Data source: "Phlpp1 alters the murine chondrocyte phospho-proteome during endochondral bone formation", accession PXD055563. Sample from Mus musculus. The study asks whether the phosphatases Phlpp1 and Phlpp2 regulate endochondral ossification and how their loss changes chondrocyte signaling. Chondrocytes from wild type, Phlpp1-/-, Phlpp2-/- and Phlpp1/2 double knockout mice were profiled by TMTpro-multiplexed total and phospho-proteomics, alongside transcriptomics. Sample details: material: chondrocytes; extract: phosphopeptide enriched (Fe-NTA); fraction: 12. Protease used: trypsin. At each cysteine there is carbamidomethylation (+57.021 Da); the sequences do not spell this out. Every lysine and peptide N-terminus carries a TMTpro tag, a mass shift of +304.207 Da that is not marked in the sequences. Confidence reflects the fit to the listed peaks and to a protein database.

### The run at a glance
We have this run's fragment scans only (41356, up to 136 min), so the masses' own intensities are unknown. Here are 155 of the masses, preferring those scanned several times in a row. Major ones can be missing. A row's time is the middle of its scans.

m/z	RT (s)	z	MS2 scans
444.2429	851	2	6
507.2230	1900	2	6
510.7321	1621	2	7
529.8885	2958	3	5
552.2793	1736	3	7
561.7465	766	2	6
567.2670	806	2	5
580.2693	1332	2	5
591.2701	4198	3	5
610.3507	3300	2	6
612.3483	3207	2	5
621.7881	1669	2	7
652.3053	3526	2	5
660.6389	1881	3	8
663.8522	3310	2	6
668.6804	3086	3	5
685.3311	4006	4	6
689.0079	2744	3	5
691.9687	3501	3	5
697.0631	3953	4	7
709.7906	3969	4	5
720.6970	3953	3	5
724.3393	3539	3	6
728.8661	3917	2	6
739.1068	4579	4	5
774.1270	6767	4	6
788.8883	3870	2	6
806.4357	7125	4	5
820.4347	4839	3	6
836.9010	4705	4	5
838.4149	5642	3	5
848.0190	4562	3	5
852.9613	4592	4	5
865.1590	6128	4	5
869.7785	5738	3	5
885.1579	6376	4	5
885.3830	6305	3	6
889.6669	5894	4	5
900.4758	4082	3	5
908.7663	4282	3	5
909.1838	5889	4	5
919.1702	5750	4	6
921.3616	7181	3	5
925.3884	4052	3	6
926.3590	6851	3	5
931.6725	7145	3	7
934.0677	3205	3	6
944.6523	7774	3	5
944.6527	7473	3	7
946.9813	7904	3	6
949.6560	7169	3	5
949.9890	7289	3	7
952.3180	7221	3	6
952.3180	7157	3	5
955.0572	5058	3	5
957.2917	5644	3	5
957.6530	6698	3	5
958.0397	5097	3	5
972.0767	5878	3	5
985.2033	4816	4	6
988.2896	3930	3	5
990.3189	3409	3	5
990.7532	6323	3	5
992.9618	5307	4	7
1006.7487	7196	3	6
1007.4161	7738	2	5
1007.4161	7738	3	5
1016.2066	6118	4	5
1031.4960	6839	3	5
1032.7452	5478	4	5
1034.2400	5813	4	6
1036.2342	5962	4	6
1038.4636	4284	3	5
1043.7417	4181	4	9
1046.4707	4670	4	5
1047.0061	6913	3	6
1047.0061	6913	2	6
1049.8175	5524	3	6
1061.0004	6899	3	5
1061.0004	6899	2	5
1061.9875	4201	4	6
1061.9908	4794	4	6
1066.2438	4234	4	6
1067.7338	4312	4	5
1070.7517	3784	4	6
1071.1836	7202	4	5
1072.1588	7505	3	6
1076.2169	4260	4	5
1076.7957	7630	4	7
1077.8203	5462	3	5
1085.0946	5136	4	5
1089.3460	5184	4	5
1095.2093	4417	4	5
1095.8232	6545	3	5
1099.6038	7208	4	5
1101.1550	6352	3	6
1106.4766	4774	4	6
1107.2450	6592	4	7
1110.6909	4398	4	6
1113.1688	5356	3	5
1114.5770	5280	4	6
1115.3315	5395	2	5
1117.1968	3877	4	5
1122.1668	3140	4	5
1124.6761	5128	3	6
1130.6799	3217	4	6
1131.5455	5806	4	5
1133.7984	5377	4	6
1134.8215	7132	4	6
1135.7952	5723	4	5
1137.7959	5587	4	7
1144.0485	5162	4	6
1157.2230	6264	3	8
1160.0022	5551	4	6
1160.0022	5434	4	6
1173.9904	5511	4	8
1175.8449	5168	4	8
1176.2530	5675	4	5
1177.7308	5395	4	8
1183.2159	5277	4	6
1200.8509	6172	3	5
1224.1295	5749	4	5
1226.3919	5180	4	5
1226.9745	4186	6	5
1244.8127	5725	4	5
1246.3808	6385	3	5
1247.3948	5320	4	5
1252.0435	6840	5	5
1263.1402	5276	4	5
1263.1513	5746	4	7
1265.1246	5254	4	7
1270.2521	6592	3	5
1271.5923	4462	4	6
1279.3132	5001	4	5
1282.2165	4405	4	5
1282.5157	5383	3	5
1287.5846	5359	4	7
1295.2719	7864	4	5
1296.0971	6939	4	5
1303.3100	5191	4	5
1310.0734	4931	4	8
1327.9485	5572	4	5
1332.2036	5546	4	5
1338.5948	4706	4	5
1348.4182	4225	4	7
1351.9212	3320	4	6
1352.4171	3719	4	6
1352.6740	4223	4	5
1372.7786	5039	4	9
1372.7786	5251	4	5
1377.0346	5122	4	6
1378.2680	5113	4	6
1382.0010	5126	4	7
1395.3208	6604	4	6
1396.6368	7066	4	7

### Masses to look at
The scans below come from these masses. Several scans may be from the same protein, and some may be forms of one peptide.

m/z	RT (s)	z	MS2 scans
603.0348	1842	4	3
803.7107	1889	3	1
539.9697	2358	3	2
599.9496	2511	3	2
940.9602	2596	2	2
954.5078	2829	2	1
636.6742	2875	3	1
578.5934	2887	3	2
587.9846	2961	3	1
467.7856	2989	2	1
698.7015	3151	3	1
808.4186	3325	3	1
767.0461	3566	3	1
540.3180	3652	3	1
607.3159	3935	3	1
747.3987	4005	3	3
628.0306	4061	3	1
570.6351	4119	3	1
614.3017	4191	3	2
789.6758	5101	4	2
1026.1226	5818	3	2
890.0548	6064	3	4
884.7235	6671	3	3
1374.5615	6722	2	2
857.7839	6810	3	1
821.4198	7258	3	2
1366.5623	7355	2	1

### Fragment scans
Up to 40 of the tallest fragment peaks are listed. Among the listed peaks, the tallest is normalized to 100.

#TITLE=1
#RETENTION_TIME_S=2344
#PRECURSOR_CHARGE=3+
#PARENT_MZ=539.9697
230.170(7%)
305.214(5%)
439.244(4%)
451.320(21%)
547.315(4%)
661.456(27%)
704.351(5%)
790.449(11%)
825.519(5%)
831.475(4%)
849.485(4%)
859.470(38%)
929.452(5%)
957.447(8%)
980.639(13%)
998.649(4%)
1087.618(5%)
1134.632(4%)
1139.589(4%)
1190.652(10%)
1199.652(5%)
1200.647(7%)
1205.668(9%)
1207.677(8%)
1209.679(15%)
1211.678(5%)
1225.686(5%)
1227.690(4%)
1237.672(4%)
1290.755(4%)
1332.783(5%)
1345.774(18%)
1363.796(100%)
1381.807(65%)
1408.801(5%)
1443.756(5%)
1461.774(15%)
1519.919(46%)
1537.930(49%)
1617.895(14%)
Leading candidate: NQSRS(+79.97)PIK, probability 0.95
Source protein: Rap1 GTPase-activating protein 2 (Rap1gap2, Q5SVL6)
Peaks accounted for: 859.470 b5-H3PO4, 661.456 y3, 451.320 y1, 1617.895 parent, 790.449 b4, 957.447 b5, 1200.647 y7 iso1, 929.452 a5, 305.214 tag ion, 1199.652 y7, 547.315 b2

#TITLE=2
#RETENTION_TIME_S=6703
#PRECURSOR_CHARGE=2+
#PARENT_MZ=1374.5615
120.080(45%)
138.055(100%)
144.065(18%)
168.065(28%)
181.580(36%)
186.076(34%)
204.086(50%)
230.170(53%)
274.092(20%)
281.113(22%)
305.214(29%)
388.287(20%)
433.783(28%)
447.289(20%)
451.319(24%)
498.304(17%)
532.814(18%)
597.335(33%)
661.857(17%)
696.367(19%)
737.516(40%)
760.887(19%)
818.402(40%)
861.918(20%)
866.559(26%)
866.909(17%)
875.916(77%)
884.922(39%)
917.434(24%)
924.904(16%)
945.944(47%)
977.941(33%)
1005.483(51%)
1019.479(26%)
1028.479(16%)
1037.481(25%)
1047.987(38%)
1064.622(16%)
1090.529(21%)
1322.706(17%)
Leading candidate: KEES(+79.97)EES(+79.97)EDDM(+15.99)GFGLFD, probability 0.90
Source protein: Large ribosomal subunit protein P1 (Rplp1, P47955)
Peaks accounted for: 120.080 Imm-F, 737.516 b1, 305.214 tag ion, 866.559 b2, 281.113 y2, 1322.706 b6-H3PO4, 924.904 b10-H3PO4²⁺, 1064.622 b4-H3PO4

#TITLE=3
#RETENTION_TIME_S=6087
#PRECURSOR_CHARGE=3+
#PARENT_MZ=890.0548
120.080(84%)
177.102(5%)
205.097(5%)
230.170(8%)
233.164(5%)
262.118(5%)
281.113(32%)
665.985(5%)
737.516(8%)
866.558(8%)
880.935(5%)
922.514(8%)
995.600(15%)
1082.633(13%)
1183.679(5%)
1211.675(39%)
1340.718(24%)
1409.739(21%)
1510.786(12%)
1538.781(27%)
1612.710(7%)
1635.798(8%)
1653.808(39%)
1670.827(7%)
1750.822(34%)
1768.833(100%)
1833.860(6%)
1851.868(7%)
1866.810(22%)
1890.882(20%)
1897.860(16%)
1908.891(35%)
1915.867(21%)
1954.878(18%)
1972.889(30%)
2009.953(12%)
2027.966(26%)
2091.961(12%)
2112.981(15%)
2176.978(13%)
Compared with scan 2, the neutral mass is about 79.97 Da lighter. Recurring here: that scan's b1, b2 and y2.
Leading candidate: KEESEES(+79.97)EDDM(+15.99)GFGLFD, probability 0.99
Source protein: Large ribosomal subunit protein P1 (Rplp1, P47955)
Peaks accounted for: 1768.833 b10-H3PO4, 120.080 Imm-F, 1211.675 b5, 1653.808 b9-H3PO4, 281.113 y2, 1972.889 b12-H3PO4, 1538.781 b8-H3PO4, 1340.718 b6, 1866.810 b10, 1915.867 b11-H3PO4, 1409.739 b7-H3PO4, 995.600 b3, 1082.633 b4, 2176.978 b14-H3PO4, 866.558 b2, 737.516 b1, 262.118 int(GFG), 1183.679 a5, 205.097 int(GF), 177.102 int(GF-CO)

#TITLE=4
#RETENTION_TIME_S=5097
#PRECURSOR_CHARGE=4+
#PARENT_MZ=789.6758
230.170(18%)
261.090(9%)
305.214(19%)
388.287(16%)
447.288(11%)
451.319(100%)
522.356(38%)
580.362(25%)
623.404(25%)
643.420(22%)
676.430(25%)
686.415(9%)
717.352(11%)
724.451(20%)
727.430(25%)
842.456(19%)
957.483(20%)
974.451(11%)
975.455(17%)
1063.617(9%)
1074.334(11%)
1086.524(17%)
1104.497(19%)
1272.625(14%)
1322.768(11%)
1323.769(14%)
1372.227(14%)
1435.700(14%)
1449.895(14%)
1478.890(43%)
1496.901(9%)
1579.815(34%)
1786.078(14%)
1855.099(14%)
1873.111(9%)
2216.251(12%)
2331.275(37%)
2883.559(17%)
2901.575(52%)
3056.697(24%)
Leading candidate: RLSSAS(+79.97)TGKPPLSVEDDFEK, probability 0.30; RLSSAST(+79.97)GKPPLSVEDDFEK, probability 0.25; RLS(+79.97)SASTGKPPLSVEDDFEK, probability 0.20; RLSS(+79.97)ASTGKPPLSVEDDFEK, probability 0.15
Source protein: Zinc finger CCCH domain-containing protein 11A (Zc3h11a, Q6NZF1)
Peaks accounted for (best match): 451.319 y1, 1478.890 b9-H3PO4, 2331.275 b17-H3PO4, 1579.815 y11, 727.430 y3, 580.362 y2, 643.420 b3-H2O, 957.483 y5, 305.214 tag ion, 842.456 y4, 1086.524 y6, 1786.078 b12-H3PO4, 1272.625 y8, 2216.251 b16-H3PO4, 1873.111 b13-H3PO4

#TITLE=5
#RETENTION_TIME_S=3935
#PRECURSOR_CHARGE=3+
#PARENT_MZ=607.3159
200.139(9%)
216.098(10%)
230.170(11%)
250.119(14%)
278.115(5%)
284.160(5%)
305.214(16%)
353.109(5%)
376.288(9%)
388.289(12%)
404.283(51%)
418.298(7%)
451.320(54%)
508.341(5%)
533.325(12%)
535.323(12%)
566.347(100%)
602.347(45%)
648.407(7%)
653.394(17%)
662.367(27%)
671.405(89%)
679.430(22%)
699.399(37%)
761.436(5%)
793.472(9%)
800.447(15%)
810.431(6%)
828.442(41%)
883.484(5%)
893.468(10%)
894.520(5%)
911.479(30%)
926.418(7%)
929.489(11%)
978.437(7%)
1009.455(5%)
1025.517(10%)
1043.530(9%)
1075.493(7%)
Leading candidate: VES(+79.97)PETNIDK, probability 0.99
Source protein: Zinc finger CCCH domain-containing protein 11A (Zc3h11a, Q6NZF1)
Peaks accounted for: 566.347 y2, 451.320 y1, 404.283 b1, 602.347 b3-H3PO4, 828.442 b5-H3PO4, 699.399 b4-H3PO4, 679.430 y3, 305.214 tag ion, 533.325 b2, 929.489 b6-H3PO4, 216.098 int(TN), 793.472 y4, 376.288 a1, 1043.530 b7-H3PO4, 926.418 b5, 894.520 y5, 1009.455 b6-H2O

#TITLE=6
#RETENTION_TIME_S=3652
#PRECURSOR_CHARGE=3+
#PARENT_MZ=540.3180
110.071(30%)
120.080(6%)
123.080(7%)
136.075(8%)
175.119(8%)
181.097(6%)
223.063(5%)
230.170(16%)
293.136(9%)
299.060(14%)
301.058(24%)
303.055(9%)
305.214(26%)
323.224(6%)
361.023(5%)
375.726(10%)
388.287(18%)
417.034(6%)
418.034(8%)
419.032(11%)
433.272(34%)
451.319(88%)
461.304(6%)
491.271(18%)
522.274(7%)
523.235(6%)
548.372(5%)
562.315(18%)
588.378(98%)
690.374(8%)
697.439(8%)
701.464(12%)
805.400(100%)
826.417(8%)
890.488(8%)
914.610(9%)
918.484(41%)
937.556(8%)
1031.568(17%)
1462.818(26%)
Leading candidate: QEQDLLHK, probability 0.99
Source protein: Myb-binding protein 1A (Mybbp1a, Q7TPV4)
Peaks accounted for: 805.400 b4, 588.378 y2, 451.319 y1, 918.484 b5, 433.272 b1, 110.071 Imm-H, 305.214 tag ion, 562.315 b2, 1031.568 b6, 701.464 y3, 890.488 a5, 690.374 b3

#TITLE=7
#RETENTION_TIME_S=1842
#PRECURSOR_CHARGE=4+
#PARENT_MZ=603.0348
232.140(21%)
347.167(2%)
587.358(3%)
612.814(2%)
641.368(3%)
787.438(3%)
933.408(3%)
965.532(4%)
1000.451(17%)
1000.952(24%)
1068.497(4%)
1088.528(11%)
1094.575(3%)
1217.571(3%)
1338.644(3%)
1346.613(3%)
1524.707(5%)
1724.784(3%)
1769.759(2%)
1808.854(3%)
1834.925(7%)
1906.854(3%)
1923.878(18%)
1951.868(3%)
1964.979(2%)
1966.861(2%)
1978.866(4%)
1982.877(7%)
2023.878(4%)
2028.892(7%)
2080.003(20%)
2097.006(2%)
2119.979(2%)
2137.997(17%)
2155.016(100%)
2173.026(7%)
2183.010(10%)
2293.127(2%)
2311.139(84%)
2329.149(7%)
Leading candidate: GS(+79.97)RAEGEDEEGKEDGR, probability 0.99
Source protein: A kinase (PRKA) anchor protein 8-like (Akap8l, Q5RL57)
Peaks accounted for: 232.140 y2, 2080.003 b14-H3PO4, 1088.528 b8-H3PO4, 1524.707 y11, 965.532 y6, 1217.571 b9-H3PO4, 1338.644 y9, 1346.613 b10-H3PO4, 1724.784 y13, 587.358 b3-H3PO4, 787.438 b5-H3PO4, 1094.575 y7, 1964.979 b13-H3PO4, 347.167 y3

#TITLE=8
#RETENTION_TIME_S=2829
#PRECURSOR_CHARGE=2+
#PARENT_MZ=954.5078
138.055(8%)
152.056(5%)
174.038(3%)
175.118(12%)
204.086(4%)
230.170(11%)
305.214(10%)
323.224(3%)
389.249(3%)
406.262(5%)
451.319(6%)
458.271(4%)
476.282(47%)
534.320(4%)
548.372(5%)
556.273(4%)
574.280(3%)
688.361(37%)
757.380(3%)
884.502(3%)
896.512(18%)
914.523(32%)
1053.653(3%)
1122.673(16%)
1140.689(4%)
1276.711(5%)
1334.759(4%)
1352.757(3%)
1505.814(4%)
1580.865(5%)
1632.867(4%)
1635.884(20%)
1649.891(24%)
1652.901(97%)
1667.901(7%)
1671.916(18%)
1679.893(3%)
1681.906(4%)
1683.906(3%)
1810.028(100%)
Leading candidate: TQSKS(+79.97)PDSTLR, probability 0.99
Source protein: E3 ubiquitin-protein ligase MGRN1 (Mgrn1, Q9D074)
Peaks accounted for: 476.282 y4, 688.361 y6, 1122.673 b5-H3PO4, 175.118 y1, 305.214 tag ion, 406.262 b1, 1276.711 y9-H3PO4, 534.320 b2, 1334.759 b7-H3PO4, 458.271 y4-H2O, 1053.653 b4, 574.280 y5-NH3, 389.249 y3, 757.380 y7-H3PO4

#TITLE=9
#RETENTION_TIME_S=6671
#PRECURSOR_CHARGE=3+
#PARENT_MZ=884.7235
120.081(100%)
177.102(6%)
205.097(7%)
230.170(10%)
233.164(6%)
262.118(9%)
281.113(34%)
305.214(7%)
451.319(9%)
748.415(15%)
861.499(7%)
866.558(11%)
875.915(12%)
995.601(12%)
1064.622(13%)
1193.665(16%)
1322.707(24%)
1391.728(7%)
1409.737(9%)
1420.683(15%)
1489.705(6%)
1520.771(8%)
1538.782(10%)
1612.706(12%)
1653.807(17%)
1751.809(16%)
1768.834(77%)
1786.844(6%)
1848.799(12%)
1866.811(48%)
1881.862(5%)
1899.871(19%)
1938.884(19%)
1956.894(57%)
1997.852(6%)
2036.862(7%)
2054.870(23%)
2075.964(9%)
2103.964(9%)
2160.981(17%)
Compared with scan 3, the neutral mass is about 15.99 Da lighter. Recurring here: scan 3's b2, b3, b10 and y2.
Leading candidate: KEES(+79.97)EESEDDMGFGLFD, probability 0.99
Source protein: Large ribosomal subunit protein P1 (Rplp1, P47955)
Peaks accounted for: 120.081 Imm-F, 1768.834 b10-H3PO4, 1956.894 b12-H3PO4, 1866.811 b10, 281.113 y2, 1322.707 b6-H3PO4, 2054.870 b12, 1899.871 b11-H3PO4, 2160.981 b14-H3PO4, 1653.807 b9-H3PO4, 1193.665 b5-H3PO4, 1420.683 b6, 1064.622 b4-H3PO4, 995.601 b3, 1848.799 b10-H2O, 866.558 b2, 1538.782 b8-H3PO4, 2103.964 b13-H3PO4, 1409.737 b7-H3PO4, 262.118 int(GFG), 2036.862 b12-H2O, 305.214 tag ion, 205.097 int(GF), 177.102 int(GF-CO), 1997.852 b11, 1489.705 b7-H2O

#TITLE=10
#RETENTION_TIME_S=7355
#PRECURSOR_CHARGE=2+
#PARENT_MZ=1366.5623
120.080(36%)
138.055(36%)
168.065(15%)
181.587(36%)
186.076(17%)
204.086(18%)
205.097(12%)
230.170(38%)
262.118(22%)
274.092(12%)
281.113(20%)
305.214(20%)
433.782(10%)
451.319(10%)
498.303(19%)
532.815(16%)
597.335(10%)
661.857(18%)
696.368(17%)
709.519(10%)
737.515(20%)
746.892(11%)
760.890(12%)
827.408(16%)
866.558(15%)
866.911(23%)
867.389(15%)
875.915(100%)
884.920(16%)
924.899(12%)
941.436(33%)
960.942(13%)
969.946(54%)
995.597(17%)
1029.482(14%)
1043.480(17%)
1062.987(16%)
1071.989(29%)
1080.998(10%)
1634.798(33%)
Against scan 9, the neutral mass is about 79.96 Da heavier. Recurring here: that scan's b2, b3 and y2.
Leading candidate: KEES(+79.97)EES(+79.97)EDDMGFGLFD, probability 0.90
Source protein: Large ribosomal subunit protein P1 (Rplp1, P47955)
Peaks accounted for: 120.080 Imm-F, 305.214 tag ion, 737.515 b1, 281.113 y2, 995.597 b3, 866.558 b2, 867.389 b9-H3PO4²⁺, 924.899 b10-H3PO4²⁺, 709.519 a1

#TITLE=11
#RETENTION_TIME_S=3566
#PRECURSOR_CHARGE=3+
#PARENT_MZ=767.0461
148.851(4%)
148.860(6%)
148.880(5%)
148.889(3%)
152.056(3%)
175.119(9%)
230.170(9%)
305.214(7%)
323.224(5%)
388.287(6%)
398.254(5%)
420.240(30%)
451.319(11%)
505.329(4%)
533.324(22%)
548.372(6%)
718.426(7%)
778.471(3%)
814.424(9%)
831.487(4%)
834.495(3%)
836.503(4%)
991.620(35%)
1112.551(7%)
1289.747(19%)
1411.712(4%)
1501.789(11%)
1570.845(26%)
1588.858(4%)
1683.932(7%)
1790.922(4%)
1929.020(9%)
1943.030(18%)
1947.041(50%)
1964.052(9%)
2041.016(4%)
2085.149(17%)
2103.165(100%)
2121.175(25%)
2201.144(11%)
Leading candidate: DIPS(+79.97)DTQS(+79.97)PVSTKR, probability 0.80; DIPS(+79.97)DT(+79.97)QSPVSTKR, probability 0.10; something else, probability 0.10
Source protein: Myb-binding protein 1A (Mybbp1a, Q7TPV4)
Peaks accounted for (best match): 991.620 y6, 420.240 b1, 533.324 b2, 1289.747 y9-H3PO4, 814.424 b5-H3PO4, 175.119 y1, 305.214 tag ion, 398.254 y4²⁺, 505.329 a2, 778.471 y4-NH3

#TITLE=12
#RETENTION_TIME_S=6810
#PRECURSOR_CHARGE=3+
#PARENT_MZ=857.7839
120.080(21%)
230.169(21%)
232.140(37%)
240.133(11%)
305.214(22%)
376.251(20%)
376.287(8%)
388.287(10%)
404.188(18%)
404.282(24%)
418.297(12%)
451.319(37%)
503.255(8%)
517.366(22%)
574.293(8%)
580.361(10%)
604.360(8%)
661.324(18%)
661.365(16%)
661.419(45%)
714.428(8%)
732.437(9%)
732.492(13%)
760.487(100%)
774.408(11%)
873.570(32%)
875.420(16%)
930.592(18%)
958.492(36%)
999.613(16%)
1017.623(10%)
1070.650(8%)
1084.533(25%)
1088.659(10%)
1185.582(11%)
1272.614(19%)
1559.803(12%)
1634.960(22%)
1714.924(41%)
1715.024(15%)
Leading candidate: LVSGVLGSALS(+79.97)TGSPSLSAVGN(+0.98)GR, probability 0.90
Source protein: Lysine-specific demethylase 3B (Kdm3b, Q6ZPY7)
Peaks accounted for: 760.487 b5, 661.419 b4, 232.140 y2, 958.492 y10, 873.570 b6, 1084.533 y12-H2O, 517.366 b2, 305.214 tag ion, 1272.614 y14-H3PO4, 404.188 y4, 661.324 y7, 930.592 b7, 999.613 b8-H2O, 732.492 a5, 418.297 b1, 774.408 y8, 1185.582 y13-H2O, 1088.659 b9, 1017.623 b8, 503.255 y5, 1070.650 b9-H2O, 574.293 y6

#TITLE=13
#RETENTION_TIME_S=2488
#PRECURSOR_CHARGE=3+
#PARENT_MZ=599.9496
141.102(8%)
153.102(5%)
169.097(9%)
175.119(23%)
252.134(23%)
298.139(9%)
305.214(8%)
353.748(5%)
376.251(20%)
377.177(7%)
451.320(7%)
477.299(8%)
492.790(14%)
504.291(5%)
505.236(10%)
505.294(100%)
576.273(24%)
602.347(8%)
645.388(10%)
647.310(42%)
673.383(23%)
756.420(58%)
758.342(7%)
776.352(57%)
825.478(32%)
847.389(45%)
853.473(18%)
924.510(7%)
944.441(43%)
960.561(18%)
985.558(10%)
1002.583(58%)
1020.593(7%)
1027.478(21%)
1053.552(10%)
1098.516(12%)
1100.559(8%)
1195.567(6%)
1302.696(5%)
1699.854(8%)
Leading candidate: AEPAT(+79.97)PAEAAQSDR, probability 0.99
Source protein: Myb-binding protein 1A (Mybbp1a, Q7TPV4)
Peaks accounted for: 505.294 b2, 756.420 b5-H3PO4, 776.352 y7, 847.389 y8, 944.441 y9, 647.310 y6, 576.273 y5, 175.119 y1, 673.383 b4, 1027.478 y10-H3PO4, 376.251 b1, 853.473 b6-H3PO4, 1098.516 y11-H3PO4, 505.236 y4, 1053.552 b8-H3PO4, 645.388 a4, 169.097 int(PA), 298.139 int(EPA), 477.299 a2, 602.347 b3, 141.102 int(PA-CO), 305.214 tag ion, 924.510 b7-H3PO4, 377.177 y3, 758.342 y7-H2O, 1195.567 y12-H3PO4

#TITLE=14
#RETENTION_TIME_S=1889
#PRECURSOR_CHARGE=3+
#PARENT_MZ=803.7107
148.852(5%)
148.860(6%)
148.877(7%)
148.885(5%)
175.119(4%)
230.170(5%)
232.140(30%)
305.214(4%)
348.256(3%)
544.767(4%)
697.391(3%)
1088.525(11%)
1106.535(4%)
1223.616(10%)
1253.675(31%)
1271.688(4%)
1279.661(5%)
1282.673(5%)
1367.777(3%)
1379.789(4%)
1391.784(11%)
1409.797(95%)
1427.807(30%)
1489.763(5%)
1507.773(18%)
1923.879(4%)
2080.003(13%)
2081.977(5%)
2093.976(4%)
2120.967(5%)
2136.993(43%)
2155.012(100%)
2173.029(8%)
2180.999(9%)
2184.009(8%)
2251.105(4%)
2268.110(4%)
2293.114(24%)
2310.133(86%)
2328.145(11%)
Leading candidate: GS(+79.97)RAEGEDEEGKEDGR, probability 0.60; something else, probability 0.40
Source protein: A kinase (PRKA) anchor protein 8-like (Akap8l, Q5RL57), if the peptide is right
Peaks accounted for: 2136.993 b15-H3PO4, 232.140 y2, 2080.003 b14-H3PO4, 1088.525 b8-H3PO4, 1223.616 y8, 175.119 y1, 305.214 tag ion, 544.767 b8-H3PO4²⁺

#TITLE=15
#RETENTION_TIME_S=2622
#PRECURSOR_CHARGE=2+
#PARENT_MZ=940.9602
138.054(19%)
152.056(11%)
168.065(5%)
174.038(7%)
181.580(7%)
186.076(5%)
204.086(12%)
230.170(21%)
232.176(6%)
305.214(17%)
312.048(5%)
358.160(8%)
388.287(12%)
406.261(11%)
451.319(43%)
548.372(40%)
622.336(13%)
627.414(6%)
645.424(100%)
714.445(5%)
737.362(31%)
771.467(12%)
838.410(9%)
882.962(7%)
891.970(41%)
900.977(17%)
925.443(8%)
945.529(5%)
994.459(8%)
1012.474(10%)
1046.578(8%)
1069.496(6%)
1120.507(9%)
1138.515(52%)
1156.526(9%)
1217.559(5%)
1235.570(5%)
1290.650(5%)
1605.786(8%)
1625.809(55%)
Leading candidate: TSEDTSSGS(+79.97)PPK, probability 0.99
Source protein: Apoptosis inhibitor 5 (Api5, O35841)
Peaks accounted for: 645.424 y3, 1138.515 b9-H3PO4, 451.319 y1, 891.970 parent-H3PO4²⁺, 548.372 y2, 737.362 b4, 305.214 tag ion, 622.336 b3, 771.467 y5-H3PO4, 406.261 b1, 1012.474 b7, 838.410 b5, 1046.578 y8-H3PO4, 925.443 b6, 994.459 b7-H2O, 1069.496 b8, 627.414 y3-H2O, 1235.570 b10-H3PO4, 714.445 y4-H3PO4, 945.529 y7-H3PO4, 1290.650 y10-H3PO4

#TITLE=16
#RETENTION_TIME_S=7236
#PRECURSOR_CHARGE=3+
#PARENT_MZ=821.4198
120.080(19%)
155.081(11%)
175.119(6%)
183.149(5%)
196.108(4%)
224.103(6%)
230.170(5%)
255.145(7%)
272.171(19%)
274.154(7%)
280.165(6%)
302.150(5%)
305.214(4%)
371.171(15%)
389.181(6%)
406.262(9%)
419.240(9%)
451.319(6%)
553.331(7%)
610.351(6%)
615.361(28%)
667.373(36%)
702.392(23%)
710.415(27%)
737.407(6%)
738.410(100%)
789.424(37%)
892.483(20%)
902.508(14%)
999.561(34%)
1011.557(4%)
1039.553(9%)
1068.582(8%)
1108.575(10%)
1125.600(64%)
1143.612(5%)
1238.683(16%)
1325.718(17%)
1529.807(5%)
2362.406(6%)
Leading candidate: TFGGAPGFSLGS(+79.97)PLSSPVFPR, probability 0.98
Source protein: Desmin (Des, P31001)
Peaks accounted for: 738.410 b5, 1125.600 y11-H3PO4, 789.424 y7, 667.373 b4, 999.561 y9, 615.361 y5, 710.415 a5, 702.392 y6, 892.483 b7, 120.080 Imm-F, 272.171 y2, 1325.718 y13-H3PO4, 1238.683 y12-H3PO4, 902.508 y8, 155.081 int(PG), 1108.575 b9-H2O, 419.240 y3, 1039.553 b8, 406.262 b1, 1068.582 y10-H3PO4, 255.145 y2-NH3, 553.331 b2, 175.119 y1, 389.181 int(PGFS), 610.351 b3, 302.150 int(PGF), 1529.807 y15-H3PO4, 1011.557 a8, 305.214 tag ion

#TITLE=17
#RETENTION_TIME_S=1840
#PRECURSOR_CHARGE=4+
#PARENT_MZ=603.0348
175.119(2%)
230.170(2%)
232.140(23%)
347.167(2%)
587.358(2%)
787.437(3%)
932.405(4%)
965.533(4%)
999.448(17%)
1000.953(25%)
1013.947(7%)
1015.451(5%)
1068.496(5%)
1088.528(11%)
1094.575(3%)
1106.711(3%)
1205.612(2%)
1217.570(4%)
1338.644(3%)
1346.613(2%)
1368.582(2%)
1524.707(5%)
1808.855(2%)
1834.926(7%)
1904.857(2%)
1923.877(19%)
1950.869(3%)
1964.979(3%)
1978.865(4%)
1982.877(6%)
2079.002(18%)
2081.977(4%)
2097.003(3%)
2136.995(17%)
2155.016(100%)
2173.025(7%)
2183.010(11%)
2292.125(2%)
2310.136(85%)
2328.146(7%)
Same precursor as scan 7 and at about the same time. Shared peaks include that scan's y2, y3, y6, y7, y9 and y11.
Leading candidate: GS(+79.97)RAEGEDEEGKEDGR, probability 0.99
Source protein: A kinase (PRKA) anchor protein 8-like (Akap8l, Q5RL57)
Peaks accounted for: 232.140 y2, 1088.528 b8-H3PO4, 1015.451 y15-H2O²⁺, 1524.707 y11, 1217.570 b9-H3PO4, 965.533 y6, 787.437 b5-H3PO4, 1338.644 y9, 1964.979 b13-H3PO4, 1094.575 y7, 347.167 y3, 1346.613 b10-H3PO4, 1205.612 y8-H2O, 175.119 y1, 587.358 b3-H3PO4

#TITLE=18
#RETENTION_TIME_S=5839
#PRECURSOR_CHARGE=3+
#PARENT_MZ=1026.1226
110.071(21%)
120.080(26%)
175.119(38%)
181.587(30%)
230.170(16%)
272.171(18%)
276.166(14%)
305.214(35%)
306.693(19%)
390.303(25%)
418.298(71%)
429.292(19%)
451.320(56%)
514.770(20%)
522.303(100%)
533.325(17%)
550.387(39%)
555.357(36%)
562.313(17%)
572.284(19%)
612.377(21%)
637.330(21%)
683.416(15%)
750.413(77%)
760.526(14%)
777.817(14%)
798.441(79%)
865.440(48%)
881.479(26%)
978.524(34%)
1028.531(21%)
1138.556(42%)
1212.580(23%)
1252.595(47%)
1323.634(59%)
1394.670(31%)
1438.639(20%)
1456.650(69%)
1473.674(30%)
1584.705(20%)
Leading candidate: LHGADTEDS(+79.97)EDQAANCLDLDFVTR, probability 0.99
Source protein: Myb-binding protein 1A (Mybbp1a, Q7TPV4)
Peaks accounted for: 522.303 y4, 798.441 b5, 750.413 y6, 418.298 b1, 1456.650 b11-H3PO4, 1323.634 y11, 865.440 y7, 1252.595 y10, 1138.556 y9, 175.119 y1, 555.357 b2, 305.214 tag ion, 978.524 y8, 1394.670 y12, 881.479 b6-H2O, 120.080 Imm-F, 390.303 a1, 1212.580 b9-H3PO4, 612.377 b3, 637.330 y5, 1028.531 b7, 110.071 Imm-H, 514.770 b7²⁺, 1584.705 b12-H3PO4, 306.693 b3²⁺, 572.284 b8²⁺, 683.416 b4, 276.166 y2, 777.817 b11²⁺

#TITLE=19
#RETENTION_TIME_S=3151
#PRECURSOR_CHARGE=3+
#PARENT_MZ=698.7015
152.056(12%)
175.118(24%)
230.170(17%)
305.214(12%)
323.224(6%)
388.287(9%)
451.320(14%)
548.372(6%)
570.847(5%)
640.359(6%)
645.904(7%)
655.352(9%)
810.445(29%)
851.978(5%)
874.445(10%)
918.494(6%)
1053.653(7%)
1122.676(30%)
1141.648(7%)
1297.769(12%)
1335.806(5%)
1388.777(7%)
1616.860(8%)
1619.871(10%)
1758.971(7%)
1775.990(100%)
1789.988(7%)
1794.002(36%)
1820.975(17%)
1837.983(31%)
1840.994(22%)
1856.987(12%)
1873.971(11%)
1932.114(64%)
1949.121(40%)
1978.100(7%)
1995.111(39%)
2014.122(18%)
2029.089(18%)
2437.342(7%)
Leading candidate: SQTKS(+79.97)PVM(+15.99)LQDR, probability 0.85; something else, probability 0.15
Source protein: Transforming, acidic coiled-coil containing protein 2 (Tacc2, E9Q8T1)
Peaks accounted for: 1122.676 b5-H3PO4, 810.445 y7-CH4SO, 175.118 y1, 305.214 tag ion, 874.445 y7, 1053.653 b4

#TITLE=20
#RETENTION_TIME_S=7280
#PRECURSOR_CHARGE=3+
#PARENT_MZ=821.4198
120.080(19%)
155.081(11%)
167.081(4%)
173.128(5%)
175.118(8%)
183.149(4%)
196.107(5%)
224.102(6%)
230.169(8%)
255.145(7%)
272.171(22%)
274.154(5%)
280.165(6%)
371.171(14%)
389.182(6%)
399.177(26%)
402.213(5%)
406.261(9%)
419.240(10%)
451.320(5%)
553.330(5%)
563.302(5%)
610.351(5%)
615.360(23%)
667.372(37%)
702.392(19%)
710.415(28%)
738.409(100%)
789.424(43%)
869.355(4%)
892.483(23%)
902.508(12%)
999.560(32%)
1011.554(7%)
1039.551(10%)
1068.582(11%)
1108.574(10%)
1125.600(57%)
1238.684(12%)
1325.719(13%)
The same precursor as scan 16. Recurring here: that scan's y1, y2, y3, y5, y6, y7, y8 and y9.
Leading candidate: TFGGAPGFSLGS(+79.97)PLSSPVFPR, probability 0.99
Source protein: Desmin (Des, P31001)
Peaks accounted for: 738.409 b5, 1125.600 y11-H3PO4, 789.424 y7, 667.372 b4, 999.560 y9, 710.415 a5, 615.360 y5, 892.483 b7, 272.171 y2, 702.392 y6, 120.080 Imm-F, 1325.719 y13-H3PO4, 1238.684 y12-H3PO4, 902.508 y8, 1068.582 y10-H3PO4, 155.081 int(PG), 1039.551 b8, 419.240 y3, 1108.574 b9-H2O, 406.261 b1, 175.118 y1, 255.145 y2-NH3, 1011.554 a8, 389.182 int(PGFS), 610.351 b3, 402.213 y3-NH3, 553.330 b2, 563.302 y11-H3PO4²⁺

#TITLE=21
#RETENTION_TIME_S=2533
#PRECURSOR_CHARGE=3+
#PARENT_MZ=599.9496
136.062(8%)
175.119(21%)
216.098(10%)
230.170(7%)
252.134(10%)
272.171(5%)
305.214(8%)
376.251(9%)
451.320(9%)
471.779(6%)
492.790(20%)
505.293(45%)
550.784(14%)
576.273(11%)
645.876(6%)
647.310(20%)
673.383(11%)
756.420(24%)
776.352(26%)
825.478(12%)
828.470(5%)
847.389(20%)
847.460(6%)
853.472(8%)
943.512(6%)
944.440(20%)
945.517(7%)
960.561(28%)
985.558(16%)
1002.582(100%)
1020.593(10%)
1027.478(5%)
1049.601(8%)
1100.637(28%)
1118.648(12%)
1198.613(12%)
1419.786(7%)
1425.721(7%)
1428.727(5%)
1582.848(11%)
The same precursor as scan 13. Recurring here: that scan's b2, b4, y1, y5, y6, y7, y8 and y9.
Leading candidate: AEPAT(+79.97)PAEAAQSDR, probability 0.99
Source protein: Myb-binding protein 1A (Mybbp1a, Q7TPV4)
Peaks accounted for: 505.293 b2, 776.352 y7, 756.420 b5-H3PO4, 175.119 y1, 647.310 y6, 944.440 y9, 847.389 y8, 576.273 y5, 673.383 b4, 376.251 b1, 853.472 b6-H3PO4, 305.214 tag ion, 1027.478 y10-H3PO4

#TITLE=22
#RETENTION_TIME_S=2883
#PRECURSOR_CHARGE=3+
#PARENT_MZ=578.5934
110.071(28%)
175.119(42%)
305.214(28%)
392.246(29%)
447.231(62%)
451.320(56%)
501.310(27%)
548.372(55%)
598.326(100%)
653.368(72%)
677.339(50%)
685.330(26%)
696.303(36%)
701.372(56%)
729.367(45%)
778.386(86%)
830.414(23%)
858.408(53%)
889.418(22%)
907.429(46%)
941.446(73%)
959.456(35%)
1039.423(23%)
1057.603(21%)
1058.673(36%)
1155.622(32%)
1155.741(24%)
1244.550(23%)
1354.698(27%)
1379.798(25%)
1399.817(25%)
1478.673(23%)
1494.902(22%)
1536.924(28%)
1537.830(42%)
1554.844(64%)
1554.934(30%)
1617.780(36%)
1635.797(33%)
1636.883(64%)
Leading candidate: SHS(+79.97)METMVGSQR, probability 0.98
Source protein: Rap1 GTPase-activating protein 2 (Rap1gap2, Q5SVL6)
Peaks accounted for: 598.326 b3-H3PO4, 778.386 y7, 447.231 y4, 858.408 b5-H3PO4, 677.339 y6, 907.429 y8, 729.367 b4-H3PO4, 175.119 y1, 696.303 b3, 959.456 b6-H3PO4, 392.246 b1, 305.214 tag ion, 110.071 Imm-H, 501.310 a2, 1039.423 b6-H2O, 1244.550 y11-H3PO4, 889.418 y8-H2O

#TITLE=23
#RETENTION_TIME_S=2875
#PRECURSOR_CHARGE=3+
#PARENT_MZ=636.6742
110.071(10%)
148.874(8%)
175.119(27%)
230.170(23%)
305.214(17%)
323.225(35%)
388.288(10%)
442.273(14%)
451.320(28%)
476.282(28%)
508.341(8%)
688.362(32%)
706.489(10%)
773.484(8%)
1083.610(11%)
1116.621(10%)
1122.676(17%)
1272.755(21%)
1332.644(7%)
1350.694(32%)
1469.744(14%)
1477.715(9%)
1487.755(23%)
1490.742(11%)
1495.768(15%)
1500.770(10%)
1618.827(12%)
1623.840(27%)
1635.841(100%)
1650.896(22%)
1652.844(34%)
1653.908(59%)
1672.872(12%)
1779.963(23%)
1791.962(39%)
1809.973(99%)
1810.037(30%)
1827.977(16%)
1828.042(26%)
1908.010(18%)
The same neutral mass as scan 8, in a different charge state. The peaks in common include that scan's y1, y4 and y6.
Leading candidate: TQSKS(+79.97)PDSTLR, probability 0.60; T(+79.97)QSKSPDSTLR, probability 0.20; TQS(+79.97)KSPDSTLR, probability 0.10
Source protein: E3 ubiquitin-protein ligase MGRN1 (Mgrn1, Q9D074)
Peaks accounted for (best match): 688.362 y6, 476.282 y4, 175.119 y1, 1908.010 parent, 1122.676 b5-H3PO4, 305.214 tag ion

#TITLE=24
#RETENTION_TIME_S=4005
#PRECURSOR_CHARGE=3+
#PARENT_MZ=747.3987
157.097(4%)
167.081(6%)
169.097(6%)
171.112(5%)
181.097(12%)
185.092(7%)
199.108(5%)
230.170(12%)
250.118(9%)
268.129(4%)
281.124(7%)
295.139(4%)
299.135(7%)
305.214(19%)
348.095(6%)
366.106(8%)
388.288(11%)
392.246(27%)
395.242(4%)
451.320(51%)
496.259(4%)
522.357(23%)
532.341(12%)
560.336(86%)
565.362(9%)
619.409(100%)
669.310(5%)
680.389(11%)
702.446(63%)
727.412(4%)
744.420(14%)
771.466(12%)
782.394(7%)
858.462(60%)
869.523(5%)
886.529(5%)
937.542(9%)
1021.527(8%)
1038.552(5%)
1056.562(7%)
Leading candidate: SPAPSNPTLSPST(+79.97)PAK, probability 0.85; SPAPSNPTLS(+79.97)PSTPAK, probability 0.10; SPAPSNPTLSPS(+79.97)TPAK, probability 0.05
Source protein: Myb-binding protein 1A (Mybbp1a, Q7TPV4)
Peaks accounted for (best match): 619.409 y3, 560.336 b3, 702.446 y4-H3PO4, 858.462 b6, 451.320 y1, 392.246 b1, 522.357 y2, 305.214 tag ion, 744.420 b5, 532.341 a3, 181.097 int(PT-H2O), 366.106 int(PST(+79.97)), 299.135 int(PSN), 281.124 int(PSN-H2O), 185.092 int(PS), 1056.562 b8, 167.081 int(PS-H2O), 348.095 int(PST(+79.97)-H2O), 169.097 int(PA), 199.108 int(PT), 171.112 int(PT-CO), 1038.552 b8-H2O, 886.529 y6-H3PO4, 395.242 y5-H3PO4²⁺, 157.097 int(PS-CO)

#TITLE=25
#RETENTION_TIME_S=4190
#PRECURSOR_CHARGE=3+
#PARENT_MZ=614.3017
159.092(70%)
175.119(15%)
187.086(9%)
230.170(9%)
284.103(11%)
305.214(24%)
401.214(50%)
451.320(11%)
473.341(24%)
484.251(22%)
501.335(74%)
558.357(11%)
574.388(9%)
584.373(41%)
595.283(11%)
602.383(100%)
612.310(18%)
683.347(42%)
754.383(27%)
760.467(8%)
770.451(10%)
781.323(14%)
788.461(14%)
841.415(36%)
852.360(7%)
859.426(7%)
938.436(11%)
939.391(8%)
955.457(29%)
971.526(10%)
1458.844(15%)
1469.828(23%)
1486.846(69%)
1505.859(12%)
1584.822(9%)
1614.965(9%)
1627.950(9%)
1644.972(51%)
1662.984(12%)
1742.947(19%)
Leading candidate: PVTWNSAAQT(+79.97)PER, probability 0.99
Source protein: Raftlin-2 (Rftn2, Q8CHX7)
Peaks accounted for: 602.383 b3, 501.335 b2, 159.092 Imm-W, 401.214 y3, 683.347 y6-H3PO4, 584.373 b3-H2O, 841.415 y8-H3PO4, 955.457 y9-H3PO4, 754.383 y7-H3PO4, 473.341 a2, 305.214 tag ion, 484.251 y4-H3PO4, 612.310 y5-H3PO4, 175.119 y1, 781.323 y6, 788.461 b4, 770.451 b4-H2O, 971.526 b6-H2O, 574.388 a3, 939.391 y8, 760.467 a4, 852.360 y7

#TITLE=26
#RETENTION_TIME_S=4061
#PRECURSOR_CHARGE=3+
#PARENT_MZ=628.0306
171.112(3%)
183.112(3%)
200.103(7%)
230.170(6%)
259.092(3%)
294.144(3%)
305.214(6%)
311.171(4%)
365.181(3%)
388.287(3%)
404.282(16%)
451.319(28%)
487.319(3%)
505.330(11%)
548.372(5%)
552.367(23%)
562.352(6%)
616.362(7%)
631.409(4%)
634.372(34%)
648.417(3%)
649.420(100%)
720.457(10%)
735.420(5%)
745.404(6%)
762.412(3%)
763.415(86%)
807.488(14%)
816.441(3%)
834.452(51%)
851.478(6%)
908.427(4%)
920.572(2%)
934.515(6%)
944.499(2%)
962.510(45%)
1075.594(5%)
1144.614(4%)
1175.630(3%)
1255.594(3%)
Leading candidate: VTEEAQISAPTK, probability 0.99
Source protein: Collagen alpha-1(XI) chain (Col11a1, Q61245)
Peaks accounted for: 649.420 y3, 763.415 b4, 834.452 b5, 962.510 b6, 634.372 b3, 451.319 y1, 552.367 y2, 404.282 b1, 807.488 y5, 505.330 b2, 720.457 y4, 616.362 b3-H2O, 200.103 int(AQ), 934.515 a6, 305.214 tag ion, 745.404 b4-H2O, 735.420 a4, 1075.594 b7, 1144.614 b8-H2O, 631.409 y3-H2O, 487.319 b2-H2O, 816.441 b5-H2O, 259.092 int(EE), 944.499 b6-H2O, 920.572 y6

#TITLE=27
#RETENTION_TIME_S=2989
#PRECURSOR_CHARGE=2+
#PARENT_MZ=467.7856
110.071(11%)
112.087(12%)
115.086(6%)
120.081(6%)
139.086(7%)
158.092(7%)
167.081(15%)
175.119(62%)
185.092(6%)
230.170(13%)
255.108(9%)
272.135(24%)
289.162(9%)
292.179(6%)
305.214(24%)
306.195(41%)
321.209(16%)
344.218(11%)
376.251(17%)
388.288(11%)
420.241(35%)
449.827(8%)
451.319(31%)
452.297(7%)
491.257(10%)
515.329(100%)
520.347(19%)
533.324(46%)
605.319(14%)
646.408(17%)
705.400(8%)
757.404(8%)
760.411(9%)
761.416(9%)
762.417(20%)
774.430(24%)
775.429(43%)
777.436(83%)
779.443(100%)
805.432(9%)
Leading candidate: unidentified

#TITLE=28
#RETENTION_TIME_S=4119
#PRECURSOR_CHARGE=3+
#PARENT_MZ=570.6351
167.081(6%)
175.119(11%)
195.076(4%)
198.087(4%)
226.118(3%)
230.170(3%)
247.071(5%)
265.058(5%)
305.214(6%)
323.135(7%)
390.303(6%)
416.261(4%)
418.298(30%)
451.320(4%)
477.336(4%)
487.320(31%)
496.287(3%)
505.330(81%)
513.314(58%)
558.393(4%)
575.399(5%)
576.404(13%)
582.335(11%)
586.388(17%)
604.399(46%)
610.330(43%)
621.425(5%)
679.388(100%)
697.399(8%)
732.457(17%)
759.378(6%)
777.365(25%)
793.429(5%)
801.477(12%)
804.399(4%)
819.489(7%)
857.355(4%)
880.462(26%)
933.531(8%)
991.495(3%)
Leading candidate: LSVQSNPS(+79.97)PQLR, probability 0.99
Source protein: Zinc finger CCCH domain-containing protein 11A (Zc3h11a, Q6NZF1)
Peaks accounted for: 679.388 y6-H3PO4, 505.330 b2, 513.314 y4, 604.399 b3, 487.320 b2-H2O, 418.298 b1, 880.462 y8-H3PO4, 777.365 y6, 586.388 b3-H2O, 732.457 b4, 576.404 a3, 801.477 b5-H2O, 582.335 y5-H3PO4, 175.119 y1, 933.531 b6, 819.489 b5, 305.214 tag ion, 390.303 a1, 265.058 int(PS(+79.97)), 793.429 y7-H3PO4, 416.261 y3, 477.336 a2, 496.287 y4-NH3, 226.118 int(PQ)

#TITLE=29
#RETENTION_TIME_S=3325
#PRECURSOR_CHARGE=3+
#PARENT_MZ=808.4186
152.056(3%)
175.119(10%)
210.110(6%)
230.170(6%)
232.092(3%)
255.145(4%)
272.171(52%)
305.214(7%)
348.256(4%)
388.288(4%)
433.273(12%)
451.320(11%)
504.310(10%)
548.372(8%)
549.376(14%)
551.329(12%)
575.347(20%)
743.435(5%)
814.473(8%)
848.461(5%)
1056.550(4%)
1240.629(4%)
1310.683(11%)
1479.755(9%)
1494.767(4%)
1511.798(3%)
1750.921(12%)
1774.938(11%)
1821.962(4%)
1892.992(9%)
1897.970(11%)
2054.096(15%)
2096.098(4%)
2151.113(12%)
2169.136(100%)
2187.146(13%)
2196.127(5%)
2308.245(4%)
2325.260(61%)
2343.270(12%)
Leading candidate: QAAPAAPSPPERPAEPVT(+79.97)PR, probability 0.90
Source protein: Centromere protein U (Cenpu, Q8C4M7)
Peaks accounted for: 272.171 y2, 575.347 b3, 2054.096 b18-H3PO4, 551.329 y5-H3PO4, 1750.921 y17-H3PO4, 433.273 b1, 1774.938 b15, 504.310 b2, 175.119 y1, 1892.992 y19-H3PO4, 814.473 b6, 305.214 tag ion, 743.435 b5, 848.461 y8-H3PO4, 255.145 y2-NH3, 1821.962 y18-H3PO4, 1511.798 y14-H3PO4

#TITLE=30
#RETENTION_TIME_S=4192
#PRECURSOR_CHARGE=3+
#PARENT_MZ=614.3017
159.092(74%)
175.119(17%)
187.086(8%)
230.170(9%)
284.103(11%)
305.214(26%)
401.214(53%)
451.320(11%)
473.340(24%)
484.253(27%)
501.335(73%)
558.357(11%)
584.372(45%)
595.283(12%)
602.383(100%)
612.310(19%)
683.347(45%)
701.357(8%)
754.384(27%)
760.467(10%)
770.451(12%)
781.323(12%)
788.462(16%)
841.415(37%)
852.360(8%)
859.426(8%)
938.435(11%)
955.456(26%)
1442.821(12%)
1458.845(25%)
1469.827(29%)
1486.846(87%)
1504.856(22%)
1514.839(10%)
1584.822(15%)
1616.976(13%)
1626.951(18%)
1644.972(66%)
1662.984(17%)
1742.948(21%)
Same precursor as scan 25 and at about the same time. Recurring here: that scan's b2, b3, b4, y1, y3, y6 and y7.
Leading candidate: PVTWNSAAQT(+79.97)PER, probability 0.99
Source protein: Raftlin-2 (Rftn2, Q8CHX7)
Peaks accounted for: 602.383 b3, 159.092 Imm-W, 501.335 b2, 401.214 y3, 683.347 y6-H3PO4, 584.372 b3-H2O, 841.415 y8-H3PO4, 754.384 y7-H3PO4, 484.253 y4-H3PO4, 955.456 y9-H3PO4, 305.214 tag ion, 473.340 a2, 612.310 y5-H3PO4, 175.119 y1, 788.462 b4, 781.323 y6, 770.451 b4-H2O, 760.467 a4, 852.360 y7

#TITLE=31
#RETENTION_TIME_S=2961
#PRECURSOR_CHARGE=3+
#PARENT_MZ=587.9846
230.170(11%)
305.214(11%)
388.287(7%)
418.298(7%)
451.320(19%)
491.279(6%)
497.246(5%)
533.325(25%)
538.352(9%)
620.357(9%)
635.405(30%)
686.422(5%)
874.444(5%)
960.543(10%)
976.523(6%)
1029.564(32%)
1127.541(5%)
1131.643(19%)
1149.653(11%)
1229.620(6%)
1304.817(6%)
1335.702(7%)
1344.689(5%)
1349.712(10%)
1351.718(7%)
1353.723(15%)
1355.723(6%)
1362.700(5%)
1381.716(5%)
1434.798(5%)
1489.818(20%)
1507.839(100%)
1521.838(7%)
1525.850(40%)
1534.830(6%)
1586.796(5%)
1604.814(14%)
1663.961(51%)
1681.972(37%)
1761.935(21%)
Leading candidate: LDSPSRS(+79.97)PSK, probability 0.95; LDSPS(+79.97)RSPSK, probability 0.05
Source protein: Phospholipid transfer protein C2CD2L (C2cd2l, Q80X80)
Peaks accounted for (best match): 1029.564 b7-H3PO4, 635.405 y3, 533.325 b2, 1761.935 parent, 1131.643 y8-H3PO4, 451.320 y1, 305.214 tag ion, 960.543 b6, 620.357 b3, 538.352 y2, 418.298 b1, 1229.620 y8, 1127.541 b7

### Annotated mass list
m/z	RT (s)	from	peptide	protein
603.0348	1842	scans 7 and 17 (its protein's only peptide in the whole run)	GS(+79.97)RAEGEDEEGKEDGR	Akap8l (rests on one peptide)
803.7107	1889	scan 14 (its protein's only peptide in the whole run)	GS(+79.97)RAEGEDEEGKEDGR (uncertain)	Akap8l, if the peptide is right (rests on one peptide)
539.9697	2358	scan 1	NQSRS(+79.97)PIK	Rap1gap2
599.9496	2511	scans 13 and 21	AEPAT(+79.97)PAEAAQSDR	Mybbp1a
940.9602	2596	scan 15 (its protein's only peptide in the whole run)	TSEDTSSGS(+79.97)PPK	Api5 (rests on one peptide)
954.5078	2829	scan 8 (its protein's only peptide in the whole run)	TQSKS(+79.97)PDSTLR	Mgrn1 (rests on one peptide)
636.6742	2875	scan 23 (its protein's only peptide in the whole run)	TQSKS(+79.97)PDSTLR (site uncertain)	Mgrn1 (rests on one peptide)
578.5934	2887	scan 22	SHS(+79.97)METMVGSQR	Rap1gap2
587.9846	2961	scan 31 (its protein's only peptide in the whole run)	LDSPSRS(+79.97)PSK (site uncertain)	C2cd2l (rests on one peptide)
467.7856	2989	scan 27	unknown	-
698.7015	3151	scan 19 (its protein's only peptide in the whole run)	SQTKS(+79.97)PVM(+15.99)LQDR	Tacc2 (rests on one peptide)
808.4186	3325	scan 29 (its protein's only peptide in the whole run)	QAAPAAPSPPERPAEPVT(+79.97)PR	Cenpu (rests on one peptide)
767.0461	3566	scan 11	DIPS(+79.97)DTQS(+79.97)PVSTKR (site uncertain)	Mybbp1a
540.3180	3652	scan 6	QEQDLLHK	Mybbp1a
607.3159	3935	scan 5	VES(+79.97)PETNIDK	Zc3h11a
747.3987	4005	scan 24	SPAPSNPTLSPST(+79.97)PAK (site uncertain)	Mybbp1a
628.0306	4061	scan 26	VTEEAQISAPTK	Col11a1
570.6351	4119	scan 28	LSVQSNPS(+79.97)PQLR	Zc3h11a
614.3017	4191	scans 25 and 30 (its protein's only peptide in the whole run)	PVTWNSAAQT(+79.97)PER	Rftn2 (rests on one peptide)
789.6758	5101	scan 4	RLSSAS(+79.97)TGKPPLSVEDDFEK (site uncertain)	Zc3h11a
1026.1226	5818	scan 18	LHGADTEDS(+79.97)EDQAANCLDLDFVTR	Mybbp1a
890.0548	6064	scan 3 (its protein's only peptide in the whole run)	KEESEES(+79.97)EDDM(+15.99)GFGLFD	Rplp1 (rests on one peptide)
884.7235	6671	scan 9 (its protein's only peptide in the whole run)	KEES(+79.97)EESEDDMGFGLFD	Rplp1 (rests on one peptide)
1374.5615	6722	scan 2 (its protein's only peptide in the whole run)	KEES(+79.97)EES(+79.97)EDDM(+15.99)GFGLFD	Rplp1 (rests on one peptide)
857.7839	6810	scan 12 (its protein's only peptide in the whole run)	LVSGVLGSALS(+79.97)TGSPSLSAVGN(+0.98)GR	Kdm3b (rests on one peptide)
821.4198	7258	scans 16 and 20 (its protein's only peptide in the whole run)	TFGGAPGFSLGS(+79.97)PLSSPVFPR	Des (rests on one peptide)
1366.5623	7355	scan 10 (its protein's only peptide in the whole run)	KEES(+79.97)EES(+79.97)EDDMGFGLFD	Rplp1 (rests on one peptide)

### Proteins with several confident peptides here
- Scans 1 and 22: 2 peptides of Rap1 GTPase-activating protein 2 (Rap1gap2, Q5SVL6). These scans cover residues 486-497 and 535-542 of its 712 residues.
- Scans 4, 5 and 28: 3 peptides of Zinc finger CCCH domain-containing protein 11A (Zc3h11a, Q6NZF1). These scans cover residues 125-136, 310-319 and 738-757 of its 792 residues.
- Scans 6, 11, 13, 18, 21 and 24: 5 peptides of Myb-binding protein 1A (Mybbp1a, Q7TPV4). These scans cover residues 10-23, 867-874, 948-971, 1157-1170 and 1244-1259 of its 1344 residues.